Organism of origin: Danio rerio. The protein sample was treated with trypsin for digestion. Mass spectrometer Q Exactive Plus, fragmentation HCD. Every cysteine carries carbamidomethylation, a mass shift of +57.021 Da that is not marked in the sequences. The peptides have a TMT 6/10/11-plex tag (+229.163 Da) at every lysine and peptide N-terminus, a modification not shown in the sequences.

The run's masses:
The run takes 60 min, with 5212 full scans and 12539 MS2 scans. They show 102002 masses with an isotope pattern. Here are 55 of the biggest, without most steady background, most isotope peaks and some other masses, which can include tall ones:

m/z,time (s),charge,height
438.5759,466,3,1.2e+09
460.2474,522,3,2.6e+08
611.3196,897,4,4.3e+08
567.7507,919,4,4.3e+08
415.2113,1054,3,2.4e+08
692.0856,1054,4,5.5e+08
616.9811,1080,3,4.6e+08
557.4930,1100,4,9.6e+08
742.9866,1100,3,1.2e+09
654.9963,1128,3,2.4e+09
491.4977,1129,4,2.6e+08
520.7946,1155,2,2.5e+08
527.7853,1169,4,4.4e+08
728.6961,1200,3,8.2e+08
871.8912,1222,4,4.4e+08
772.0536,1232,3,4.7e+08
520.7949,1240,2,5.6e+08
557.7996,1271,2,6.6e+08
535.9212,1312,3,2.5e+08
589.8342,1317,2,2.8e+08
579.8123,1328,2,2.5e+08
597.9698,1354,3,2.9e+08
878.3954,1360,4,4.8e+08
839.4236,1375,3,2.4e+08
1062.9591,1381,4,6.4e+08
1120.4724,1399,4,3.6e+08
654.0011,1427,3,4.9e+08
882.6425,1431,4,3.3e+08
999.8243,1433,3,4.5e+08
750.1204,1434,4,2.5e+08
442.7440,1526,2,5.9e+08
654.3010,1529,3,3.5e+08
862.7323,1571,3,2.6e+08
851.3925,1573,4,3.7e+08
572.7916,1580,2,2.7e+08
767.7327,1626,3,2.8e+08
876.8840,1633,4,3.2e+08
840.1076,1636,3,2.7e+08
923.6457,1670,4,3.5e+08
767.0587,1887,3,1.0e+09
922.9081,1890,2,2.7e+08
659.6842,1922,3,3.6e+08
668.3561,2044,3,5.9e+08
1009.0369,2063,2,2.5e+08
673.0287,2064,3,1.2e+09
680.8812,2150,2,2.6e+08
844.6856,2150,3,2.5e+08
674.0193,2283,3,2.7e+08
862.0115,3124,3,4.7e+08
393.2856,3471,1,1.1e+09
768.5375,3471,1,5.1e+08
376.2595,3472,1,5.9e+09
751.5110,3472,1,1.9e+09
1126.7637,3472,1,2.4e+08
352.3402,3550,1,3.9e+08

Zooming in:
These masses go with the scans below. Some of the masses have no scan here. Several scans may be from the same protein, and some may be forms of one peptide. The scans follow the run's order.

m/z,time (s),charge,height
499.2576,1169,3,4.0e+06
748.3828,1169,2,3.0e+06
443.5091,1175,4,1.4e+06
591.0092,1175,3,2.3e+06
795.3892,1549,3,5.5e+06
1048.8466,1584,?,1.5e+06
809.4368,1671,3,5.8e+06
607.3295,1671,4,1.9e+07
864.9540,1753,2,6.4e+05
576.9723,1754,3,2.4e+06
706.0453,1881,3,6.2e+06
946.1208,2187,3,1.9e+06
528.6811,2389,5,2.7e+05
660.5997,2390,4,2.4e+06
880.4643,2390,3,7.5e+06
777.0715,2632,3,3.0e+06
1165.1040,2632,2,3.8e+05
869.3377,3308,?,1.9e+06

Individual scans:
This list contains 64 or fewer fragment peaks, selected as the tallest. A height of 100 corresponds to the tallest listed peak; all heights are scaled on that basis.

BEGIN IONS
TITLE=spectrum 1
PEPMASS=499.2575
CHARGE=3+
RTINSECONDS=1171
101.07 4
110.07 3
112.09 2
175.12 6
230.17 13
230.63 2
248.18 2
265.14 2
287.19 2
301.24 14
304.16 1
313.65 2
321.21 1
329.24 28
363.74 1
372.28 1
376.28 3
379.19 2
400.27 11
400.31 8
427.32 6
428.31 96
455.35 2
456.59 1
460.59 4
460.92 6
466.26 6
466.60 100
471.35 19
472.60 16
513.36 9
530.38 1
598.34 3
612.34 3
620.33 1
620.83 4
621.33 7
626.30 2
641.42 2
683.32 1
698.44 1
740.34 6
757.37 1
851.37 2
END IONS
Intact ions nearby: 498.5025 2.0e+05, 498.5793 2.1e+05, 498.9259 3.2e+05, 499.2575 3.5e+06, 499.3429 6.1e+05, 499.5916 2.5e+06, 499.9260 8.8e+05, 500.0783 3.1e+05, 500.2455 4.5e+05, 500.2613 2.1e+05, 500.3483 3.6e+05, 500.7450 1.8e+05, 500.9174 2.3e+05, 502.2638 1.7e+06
Putative IDs:
#1 GLLQGGNS[+79.9663]RER - 99%
Source protein: Zinc finger CCCH domain-containing protein 13 isoform X1 (zc3h13, A0AC58J6R4)
Fragment ions:
466.60  precursor-H3PO4^3
230.17  whole tag
400.27  b2
513.36  b3
175.12  y1
101.07  Q immonium
612.34  b10-H3PO4^2
112.09  R-NH3 immonium
379.19  y7-H3PO4^2
230.63  y3^2
287.19  b1
641.42  b4
265.14  y4-H3PO4^2
372.28  a2
698.44  b5
757.37  y7-H3PO4
304.16  y2

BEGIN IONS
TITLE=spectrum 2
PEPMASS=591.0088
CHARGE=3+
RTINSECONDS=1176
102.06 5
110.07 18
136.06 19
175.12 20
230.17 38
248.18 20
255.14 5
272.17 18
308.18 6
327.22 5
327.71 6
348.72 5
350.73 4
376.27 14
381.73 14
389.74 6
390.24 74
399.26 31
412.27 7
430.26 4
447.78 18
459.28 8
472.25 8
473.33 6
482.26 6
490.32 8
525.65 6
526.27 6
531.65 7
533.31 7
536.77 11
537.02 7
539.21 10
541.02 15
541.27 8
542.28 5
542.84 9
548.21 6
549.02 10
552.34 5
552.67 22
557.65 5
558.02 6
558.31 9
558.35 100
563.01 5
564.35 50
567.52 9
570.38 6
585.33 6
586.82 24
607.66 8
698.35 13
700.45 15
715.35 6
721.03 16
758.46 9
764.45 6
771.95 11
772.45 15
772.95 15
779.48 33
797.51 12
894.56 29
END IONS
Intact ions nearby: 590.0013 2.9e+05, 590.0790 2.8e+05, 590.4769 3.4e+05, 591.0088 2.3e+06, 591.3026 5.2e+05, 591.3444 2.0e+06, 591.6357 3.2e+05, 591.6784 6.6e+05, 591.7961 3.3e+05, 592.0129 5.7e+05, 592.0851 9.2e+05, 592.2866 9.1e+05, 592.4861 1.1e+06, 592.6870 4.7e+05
Putative IDs:
#1 RGPRT[+79.9663]PPPINK - 99%
Source protein: Zinc finger CCCH domain-containing protein 13 isoform X1 (zc3h13, A0AC58J6R4)
Fragment ions:
558.35  precursor-H3PO4^3
390.24  b5-H3PO4^2
230.17  whole tag
779.48  b5-H3PO4
399.26  y5^2
894.56  y6
447.78  y6^2
700.45  y4
376.27  y1
797.51  y5
490.32  y2
585.33  precursor-NH3^3
348.72  b4^2
350.73  y4^2

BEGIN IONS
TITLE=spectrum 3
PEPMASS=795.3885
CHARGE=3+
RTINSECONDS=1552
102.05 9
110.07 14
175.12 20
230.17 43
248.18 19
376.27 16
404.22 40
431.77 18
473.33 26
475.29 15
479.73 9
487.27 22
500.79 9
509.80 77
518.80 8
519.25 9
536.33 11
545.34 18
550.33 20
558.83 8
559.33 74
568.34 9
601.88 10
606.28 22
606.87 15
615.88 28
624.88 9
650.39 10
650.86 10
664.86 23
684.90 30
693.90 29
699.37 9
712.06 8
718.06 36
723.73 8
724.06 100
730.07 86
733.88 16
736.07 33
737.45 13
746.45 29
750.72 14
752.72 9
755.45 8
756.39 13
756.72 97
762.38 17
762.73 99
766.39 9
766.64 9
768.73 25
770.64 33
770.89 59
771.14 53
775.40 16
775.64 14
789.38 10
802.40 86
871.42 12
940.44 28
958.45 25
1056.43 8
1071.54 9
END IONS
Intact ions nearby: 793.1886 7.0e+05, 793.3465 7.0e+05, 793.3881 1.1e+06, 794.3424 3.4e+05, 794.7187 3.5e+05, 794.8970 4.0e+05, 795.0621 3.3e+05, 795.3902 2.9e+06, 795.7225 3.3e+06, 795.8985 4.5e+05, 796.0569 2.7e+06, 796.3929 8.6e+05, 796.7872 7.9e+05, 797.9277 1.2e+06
Putative IDs:
#1 KSSTSS[+79.9663]VISS[+79.9663]PVSDQTR - 85%
#2 KSSTSS[+79.9663]VIS[+79.9663]SPVSDQTR - 10%
Source protein: Zinc finger CCCH domain-containing protein 13 isoform X1 (zc3h13, A0AC58J6R4)
Fragment ions for the leading candidate:
762.73  precursor-H3PO4^3
802.40  y7
509.80  b6-H3PO4^2
559.33  b7-H3PO4^2
230.17  whole tag
404.22  y3
615.88  b8-H3PO4^2
958.45  y9-H3PO4
664.86  b8^2
606.28  y5
175.12  y1
431.77  b4^2
475.29  b5^2
871.42  y8-H3PO4
789.38  precursor-H2O^3
519.25  y4
479.73  y9-H3PO4^2
699.37  b9-H2O^2
1071.54  y10-H3PO4
1056.43  y9

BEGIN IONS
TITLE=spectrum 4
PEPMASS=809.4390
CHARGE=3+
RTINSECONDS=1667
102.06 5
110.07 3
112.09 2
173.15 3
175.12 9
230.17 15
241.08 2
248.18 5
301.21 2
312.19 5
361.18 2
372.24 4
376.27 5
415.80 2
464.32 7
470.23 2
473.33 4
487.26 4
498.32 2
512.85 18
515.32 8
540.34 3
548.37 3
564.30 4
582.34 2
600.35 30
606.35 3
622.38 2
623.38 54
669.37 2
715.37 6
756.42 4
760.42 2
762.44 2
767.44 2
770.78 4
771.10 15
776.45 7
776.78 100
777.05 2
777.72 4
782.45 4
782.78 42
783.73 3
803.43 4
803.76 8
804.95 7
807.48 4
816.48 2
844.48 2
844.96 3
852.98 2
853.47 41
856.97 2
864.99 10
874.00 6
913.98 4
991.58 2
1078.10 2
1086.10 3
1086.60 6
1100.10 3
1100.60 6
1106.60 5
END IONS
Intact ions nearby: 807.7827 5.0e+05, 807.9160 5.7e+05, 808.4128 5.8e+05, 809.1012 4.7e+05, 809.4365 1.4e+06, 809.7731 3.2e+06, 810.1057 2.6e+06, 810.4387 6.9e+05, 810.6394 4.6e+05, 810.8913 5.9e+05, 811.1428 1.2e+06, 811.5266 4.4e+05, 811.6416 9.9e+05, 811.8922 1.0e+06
Putative IDs:
#1 GPRT[+79.9663]PPPINKDDLPSQR - 99%
Source protein: Zinc finger CCCH domain-containing protein 13 isoform X1 (zc3h13, A0AC58J6R4)
Fragment ions:
776.78  precursor-H3PO4^3
623.38  b4-H3PO4
853.47  y13^2
600.35  y5
230.17  whole tag
864.99  b12-H3PO4^2
175.12  y1
803.76  precursor-NH3^3
804.95  y12^2
715.37  y6
312.19  b4-H3PO4^2
487.26  y4
803.43  precursor-H2O^3
756.42  y11^2
807.48  b11-H3PO4^2
913.98  b12^2
540.34  b3
844.96  y13-NH3^2
582.34  y5-H2O
361.18  b4^2
470.23  y4-NH3
844.48  y13-H2O^2
112.09  R-NH3 immonium

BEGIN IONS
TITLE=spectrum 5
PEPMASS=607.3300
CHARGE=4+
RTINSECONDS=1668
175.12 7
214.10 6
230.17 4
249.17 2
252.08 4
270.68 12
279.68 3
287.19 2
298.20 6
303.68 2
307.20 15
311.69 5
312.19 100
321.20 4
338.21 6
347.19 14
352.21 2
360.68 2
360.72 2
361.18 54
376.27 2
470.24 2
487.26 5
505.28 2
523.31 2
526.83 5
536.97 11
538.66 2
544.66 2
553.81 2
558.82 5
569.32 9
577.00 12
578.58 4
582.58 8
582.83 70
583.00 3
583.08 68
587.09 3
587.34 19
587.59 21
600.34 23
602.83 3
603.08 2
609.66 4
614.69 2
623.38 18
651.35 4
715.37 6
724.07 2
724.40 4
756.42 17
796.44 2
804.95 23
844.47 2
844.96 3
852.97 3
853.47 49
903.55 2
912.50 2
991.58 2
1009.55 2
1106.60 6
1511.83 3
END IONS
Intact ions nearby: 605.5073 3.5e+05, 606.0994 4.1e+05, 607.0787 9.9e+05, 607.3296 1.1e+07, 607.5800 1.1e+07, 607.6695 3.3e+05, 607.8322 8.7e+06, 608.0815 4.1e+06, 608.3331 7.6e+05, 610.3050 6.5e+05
Same neutral mass as scan 4, at another charge and at about the same time. The peaks in common include scan 4's b4^2, y1, y4, y5, y6, y11^2, y12^2 and y13^2.
Putative IDs:
#1 GPRT[+79.9663]PPPINKDDLPSQR - 99%
Source protein: Zinc finger CCCH domain-containing protein 13 isoform X1 (zc3h13, A0AC58J6R4)
Fragment ions:
312.19  b4-H3PO4^2
582.83  precursor-H3PO4^4
583.08  precursor-H3PO4^4 M+1
361.18  b4^2
853.47  y13^2
600.34  y5
804.95  y12^2
587.34  internal-NKD
623.38  b4-H3PO4
756.42  y11^2
270.68  b3^2
536.97  y12^3
569.32  y13^3
175.12  y1
715.37  y6
487.26  y4
230.17  whole tag
609.66  b12^3
651.35  y9^2
602.83  precursor-H2O^4
844.96  y13-NH3^2
1511.83  y11
796.44  y12-NH3^2
912.50  internal-PINKDD
470.24  y4-NH3
287.19  b1
844.47  y13-H2O^2
603.08  precursor-H2O^4 M+1
360.72  b5-H3PO4^2
523.31  b3-NH3

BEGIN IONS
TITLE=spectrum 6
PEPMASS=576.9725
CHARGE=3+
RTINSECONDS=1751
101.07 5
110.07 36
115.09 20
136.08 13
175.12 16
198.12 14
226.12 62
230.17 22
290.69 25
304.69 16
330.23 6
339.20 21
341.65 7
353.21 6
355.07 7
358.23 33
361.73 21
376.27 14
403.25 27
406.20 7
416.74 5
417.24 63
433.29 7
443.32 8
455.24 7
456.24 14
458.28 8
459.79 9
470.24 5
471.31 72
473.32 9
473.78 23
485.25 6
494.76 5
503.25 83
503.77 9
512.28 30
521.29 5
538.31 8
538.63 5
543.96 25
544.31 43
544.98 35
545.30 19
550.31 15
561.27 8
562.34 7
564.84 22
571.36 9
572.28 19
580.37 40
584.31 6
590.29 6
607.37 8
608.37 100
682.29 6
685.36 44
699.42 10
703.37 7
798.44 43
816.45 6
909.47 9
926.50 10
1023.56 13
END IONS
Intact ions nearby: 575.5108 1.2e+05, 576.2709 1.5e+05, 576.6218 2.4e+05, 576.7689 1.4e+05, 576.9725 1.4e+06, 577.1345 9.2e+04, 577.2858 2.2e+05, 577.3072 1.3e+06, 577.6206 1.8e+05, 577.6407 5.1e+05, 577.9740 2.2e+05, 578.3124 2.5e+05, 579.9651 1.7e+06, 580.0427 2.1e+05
Putative IDs:
#1 QLHPQLLS[+79.9663]PGSSR - 99%
Source protein: Guanine nucleotide exchange factor for Rab-3A isoform X1 (rab3il1, A0A8M9PH17)
Fragment ions:
608.37  b3
503.25  y5
471.31  b2
417.24  b5^2
226.12  internal-PQ
685.36  y7-H3PO4
798.44  y8-H3PO4
544.31  precursor-H3PO4^3
580.37  a3
110.07  H immonium
358.23  b1
512.28  y10-H3PO4^2
473.78  b6^2
230.17  whole tag
564.84  b8-H3PO4^2
339.20  internal-PQL
572.28  y6-H3PO4
175.12  y1
304.69  b3^2
198.12  internal-PQ-CO
1023.56  y10-H3PO4
926.50  y9-H3PO4
561.27  y10^2
443.32  a2
406.20  y4
485.25  y5-H2O
330.23  a1
353.21  b4^2
816.45  b5-NH3
101.07  Q immonium

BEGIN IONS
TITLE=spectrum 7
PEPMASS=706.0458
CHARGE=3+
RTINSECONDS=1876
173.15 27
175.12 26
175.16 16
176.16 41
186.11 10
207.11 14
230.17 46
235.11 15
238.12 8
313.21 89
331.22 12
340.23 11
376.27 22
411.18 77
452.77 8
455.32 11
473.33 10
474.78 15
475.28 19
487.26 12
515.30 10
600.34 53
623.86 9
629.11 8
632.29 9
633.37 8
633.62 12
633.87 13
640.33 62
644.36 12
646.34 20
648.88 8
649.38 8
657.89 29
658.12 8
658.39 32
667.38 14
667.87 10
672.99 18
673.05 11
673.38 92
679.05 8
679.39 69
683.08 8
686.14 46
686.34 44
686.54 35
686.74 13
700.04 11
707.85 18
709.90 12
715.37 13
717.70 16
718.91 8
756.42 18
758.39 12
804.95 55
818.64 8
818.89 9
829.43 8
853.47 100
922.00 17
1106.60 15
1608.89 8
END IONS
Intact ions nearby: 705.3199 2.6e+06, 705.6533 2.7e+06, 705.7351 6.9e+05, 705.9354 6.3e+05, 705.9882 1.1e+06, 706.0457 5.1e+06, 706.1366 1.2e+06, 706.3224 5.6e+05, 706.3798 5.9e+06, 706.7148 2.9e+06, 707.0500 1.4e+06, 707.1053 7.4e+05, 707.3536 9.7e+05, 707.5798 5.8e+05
Relative to scan 5, the neutral mass is about 310.18 Da lighter. The peaks in common include scan 5's y1, y4, y5, y6, y11^2, y12^2 and y13^2.
Putative IDs:
#1 T[+79.9663]PPPINKDDLPSQR - 99%
Source protein: Zinc finger CCCH domain-containing protein 13 isoform X1 (zc3h13, A0AC58J6R4)
Fragment ions:
853.47  y13^2
673.38  precursor-H3PO4^3
411.18  b1
804.95  y12^2
600.34  y5
230.17  whole tag
175.12  y1
756.42  y11^2
715.37  y6
487.26  y4
709.90  b9-H3PO4^2
700.04  precursor-H2O^3
1608.89  y12

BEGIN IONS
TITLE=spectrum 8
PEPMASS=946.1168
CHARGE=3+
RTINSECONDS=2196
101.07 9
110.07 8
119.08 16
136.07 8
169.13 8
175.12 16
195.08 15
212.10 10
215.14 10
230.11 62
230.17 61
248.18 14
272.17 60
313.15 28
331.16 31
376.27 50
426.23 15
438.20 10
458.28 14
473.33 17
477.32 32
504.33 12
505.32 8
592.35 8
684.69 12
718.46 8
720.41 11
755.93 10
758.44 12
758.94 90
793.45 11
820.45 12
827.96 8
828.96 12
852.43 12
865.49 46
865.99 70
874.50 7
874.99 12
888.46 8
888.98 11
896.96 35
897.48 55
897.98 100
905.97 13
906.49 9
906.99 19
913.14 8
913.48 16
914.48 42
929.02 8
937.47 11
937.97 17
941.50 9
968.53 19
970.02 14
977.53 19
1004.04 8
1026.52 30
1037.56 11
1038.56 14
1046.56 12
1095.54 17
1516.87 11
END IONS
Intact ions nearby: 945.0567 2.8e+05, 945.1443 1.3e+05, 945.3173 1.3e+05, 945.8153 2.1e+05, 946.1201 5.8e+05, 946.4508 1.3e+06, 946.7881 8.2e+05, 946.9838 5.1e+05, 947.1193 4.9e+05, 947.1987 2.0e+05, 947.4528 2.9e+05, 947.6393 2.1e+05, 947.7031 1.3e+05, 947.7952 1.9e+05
Putative IDs: no peptide assigned

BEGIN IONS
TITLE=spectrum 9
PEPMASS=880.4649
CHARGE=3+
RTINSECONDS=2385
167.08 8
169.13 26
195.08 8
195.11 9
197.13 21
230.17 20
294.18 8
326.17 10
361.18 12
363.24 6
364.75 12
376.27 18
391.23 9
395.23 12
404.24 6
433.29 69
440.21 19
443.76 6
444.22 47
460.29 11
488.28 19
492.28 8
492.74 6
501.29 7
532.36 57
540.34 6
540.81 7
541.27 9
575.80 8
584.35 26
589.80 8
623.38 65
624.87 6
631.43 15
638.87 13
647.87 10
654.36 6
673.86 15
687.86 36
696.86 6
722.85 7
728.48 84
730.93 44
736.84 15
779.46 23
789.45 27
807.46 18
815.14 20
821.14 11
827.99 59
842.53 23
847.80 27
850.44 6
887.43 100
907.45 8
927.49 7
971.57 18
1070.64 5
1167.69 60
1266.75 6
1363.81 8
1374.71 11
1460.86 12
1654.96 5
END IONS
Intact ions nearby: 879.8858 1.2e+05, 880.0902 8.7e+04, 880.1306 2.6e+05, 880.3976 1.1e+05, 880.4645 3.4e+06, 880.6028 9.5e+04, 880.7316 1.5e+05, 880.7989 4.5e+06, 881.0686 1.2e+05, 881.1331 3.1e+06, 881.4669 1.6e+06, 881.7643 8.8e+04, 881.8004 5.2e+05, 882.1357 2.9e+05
Putative IDs:
#1 GPRT[+79.9663]PS[+79.9663]PPPPVPVENPVVGK - 99%
Source protein: Zinc finger CCCH domain-containing protein 13 isoform X1 (zc3h13, A0AC58J6R4)
Fragment ions:
887.43  b6-H3PO4
728.48  y5
433.29  y2
623.38  b4-H3PO4
1167.69  y9
827.99  y14^2
532.36  y3
444.22  b6-H3PO4^2
730.93  y12^2
687.86  b11-H3PO4^2
847.80  precursor-H3PO4^3
169.13  internal-PV-CO
584.35  y9^2
842.53  y6
779.46  y13^2
197.13  internal-PV
230.17  whole tag
488.28  internal-PPPPV
440.21  internal-PVEN
971.57  y7
376.27  y1
736.84  b11^2
631.43  y4
1460.86  y12
364.75  y5^2
361.18  b4^2
1374.71  b11-H3PO4
326.17  internal-PVE
541.27  b8-H3PO4^2
391.23  internal-PPPV
195.11  internal-PP
294.18  internal-PPV
589.80  b9-H3PO4^2
1363.81  y11
907.45  b15-H3PO4^2
850.44  b14-H3PO4^2
624.87  y10-H2O^2
540.34  b3
1266.75  y10
492.74  b7-H3PO4^2
1654.96  y14
1070.64  y8

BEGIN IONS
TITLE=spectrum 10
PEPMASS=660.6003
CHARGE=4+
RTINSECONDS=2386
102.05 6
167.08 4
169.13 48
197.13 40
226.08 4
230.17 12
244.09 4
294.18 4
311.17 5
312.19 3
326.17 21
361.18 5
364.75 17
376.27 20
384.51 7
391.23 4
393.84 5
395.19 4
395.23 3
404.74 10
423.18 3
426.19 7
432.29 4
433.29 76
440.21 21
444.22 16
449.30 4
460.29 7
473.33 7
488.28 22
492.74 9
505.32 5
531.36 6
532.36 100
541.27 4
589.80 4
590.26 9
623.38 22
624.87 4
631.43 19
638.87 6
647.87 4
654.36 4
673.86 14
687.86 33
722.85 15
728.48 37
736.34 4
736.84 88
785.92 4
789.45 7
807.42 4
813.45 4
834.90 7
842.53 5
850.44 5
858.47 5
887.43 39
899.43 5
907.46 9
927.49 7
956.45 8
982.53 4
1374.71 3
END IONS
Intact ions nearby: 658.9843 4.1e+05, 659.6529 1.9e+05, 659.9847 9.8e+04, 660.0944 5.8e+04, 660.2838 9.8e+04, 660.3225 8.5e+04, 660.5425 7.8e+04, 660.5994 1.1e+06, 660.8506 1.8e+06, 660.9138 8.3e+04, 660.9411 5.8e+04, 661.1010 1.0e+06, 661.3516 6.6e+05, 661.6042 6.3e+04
Same neutral mass as scan 9, in a different charge state and at about the same time. The peaks in common include that scan's b11^2, y1, y2, y3, y4, y5, y5^2 and y6.
Putative IDs:
#1 GPRT[+79.9663]PS[+79.9663]PPPPVPVENPVVGK - 99%
Source protein: Zinc finger CCCH domain-containing protein 13 isoform X1 (zc3h13, A0AC58J6R4)
Fragment ions:
532.36  y3
736.84  b11^2
433.29  y2
169.13  internal-PV-CO
197.13  internal-PV
887.43  b6-H3PO4
728.48  y5
687.86  b11-H3PO4^2
488.28  internal-PPPPV
623.38  b4-H3PO4
326.17  internal-PVE
440.21  internal-PVEN
376.27  y1
631.43  y4
364.75  y5^2
444.22  b6-H3PO4^2
230.17  whole tag
907.46  b15-H3PO4^2
590.26  b8^2
492.74  b7-H3PO4^2
956.45  b15^2
834.90  b13^2
102.05  E immonium
361.18  b4^2
842.53  y6
311.17  internal-NPV
850.44  b14-H3PO4^2
899.43  b14^2
785.92  b13-H3PO4^2
226.08  internal-EN-H2O
391.23  internal-PPPV
589.80  b9-H3PO4^2
244.09  internal-EN
541.27  b8-H3PO4^2
294.18  internal-PPV
312.19  b4-H3PO4^2
1374.71  b11-H3PO4

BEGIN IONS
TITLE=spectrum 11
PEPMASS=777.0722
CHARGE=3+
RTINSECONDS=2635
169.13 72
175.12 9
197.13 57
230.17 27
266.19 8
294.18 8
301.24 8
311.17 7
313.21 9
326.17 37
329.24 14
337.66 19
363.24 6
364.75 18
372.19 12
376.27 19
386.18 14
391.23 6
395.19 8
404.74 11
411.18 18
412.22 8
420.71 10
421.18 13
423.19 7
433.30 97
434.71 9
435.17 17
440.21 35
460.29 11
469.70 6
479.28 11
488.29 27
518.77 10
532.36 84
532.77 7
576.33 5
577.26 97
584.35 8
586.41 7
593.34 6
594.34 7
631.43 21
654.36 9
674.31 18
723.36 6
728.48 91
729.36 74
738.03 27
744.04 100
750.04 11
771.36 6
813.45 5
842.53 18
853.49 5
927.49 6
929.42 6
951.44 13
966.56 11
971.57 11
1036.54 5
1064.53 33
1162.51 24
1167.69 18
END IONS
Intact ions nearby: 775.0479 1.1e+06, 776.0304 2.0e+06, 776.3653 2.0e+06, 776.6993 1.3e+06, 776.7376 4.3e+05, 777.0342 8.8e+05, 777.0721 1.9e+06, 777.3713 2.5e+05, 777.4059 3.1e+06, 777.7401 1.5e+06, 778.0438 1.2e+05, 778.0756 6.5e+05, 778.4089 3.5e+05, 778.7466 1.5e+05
Against scan 10, the neutral mass is about 310.18 Da lighter. Recurring here: scan 10's y1, y2, y3, y4, y5, y5^2 and y6.
Putative IDs:
#1 T[+79.9663]PS[+79.9663]PPPPVPVENPVVGK - 99%
Source protein: Zinc finger CCCH domain-containing protein 13 isoform X1 (zc3h13, A0AC58J6R4)
Fragment ions:
577.26  b3-H3PO4
433.30  y2
728.48  y5
532.36  y3
169.13  internal-PV-CO
197.13  internal-PV
326.17  internal-PVE
440.21  internal-PVEN
1064.53  b8-H3PO4
488.29  internal-PPPPV
230.17  whole tag
1162.51  b8
631.43  y4
376.27  y1
364.75  y5^2
674.31  b4-H3PO4
1167.69  y9
411.18  b1
842.53  y6
971.57  y7
584.35  y9^2
294.18  internal-PPV
311.17  internal-NPV
771.36  b5-H3PO4
391.23  internal-PPPV

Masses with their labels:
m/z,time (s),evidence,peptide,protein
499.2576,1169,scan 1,GLLQGGNS[+79.9663]RER,zc3h13
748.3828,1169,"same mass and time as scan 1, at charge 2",GLLQGGNS[+79.9663]RER,zc3h13
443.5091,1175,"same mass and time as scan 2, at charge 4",RGPRT[+79.9663]PPPINK,zc3h13
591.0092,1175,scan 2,RGPRT[+79.9663]PPPINK,zc3h13
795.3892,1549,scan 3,KSSTSS[+79.9663]VISS[+79.9663]PVSDQTR (site uncertain),zc3h13
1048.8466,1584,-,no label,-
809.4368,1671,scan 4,GPRT[+79.9663]PPPINKDDLPSQR,zc3h13
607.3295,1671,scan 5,GPRT[+79.9663]PPPINKDDLPSQR,zc3h13
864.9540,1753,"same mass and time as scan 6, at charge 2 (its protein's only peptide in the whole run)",QLHPQLLS[+79.9663]PGSSR,rab3il1 (rests on one peptide)
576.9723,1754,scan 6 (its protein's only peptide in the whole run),QLHPQLLS[+79.9663]PGSSR,rab3il1 (rests on one peptide)
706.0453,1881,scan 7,T[+79.9663]PPPINKDDLPSQR,zc3h13
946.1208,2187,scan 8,no label,-
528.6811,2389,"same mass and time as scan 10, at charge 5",GPRT[+79.9663]PS[+79.9663]PPPPVPVENPVVGK,zc3h13
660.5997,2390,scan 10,GPRT[+79.9663]PS[+79.9663]PPPPVPVENPVVGK,zc3h13
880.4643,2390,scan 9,GPRT[+79.9663]PS[+79.9663]PPPPVPVENPVVGK,zc3h13
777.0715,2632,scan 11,T[+79.9663]PS[+79.9663]PPPPVPVENPVVGK,zc3h13
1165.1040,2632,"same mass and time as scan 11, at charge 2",T[+79.9663]PS[+79.9663]PPPPVPVENPVVGK,zc3h13
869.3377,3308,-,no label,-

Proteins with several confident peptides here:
- Scans 1, 2, 3, 4, 5, 7, 9, 10 and 11: 7 peptides of Zinc finger CCCH domain-containing protein 13 isoform X1 (zc3h13, A0AC58J6R4). These scans cover residues 253-269, 287-306, 1134-1151 and 1290-1300 of its 1760 residues.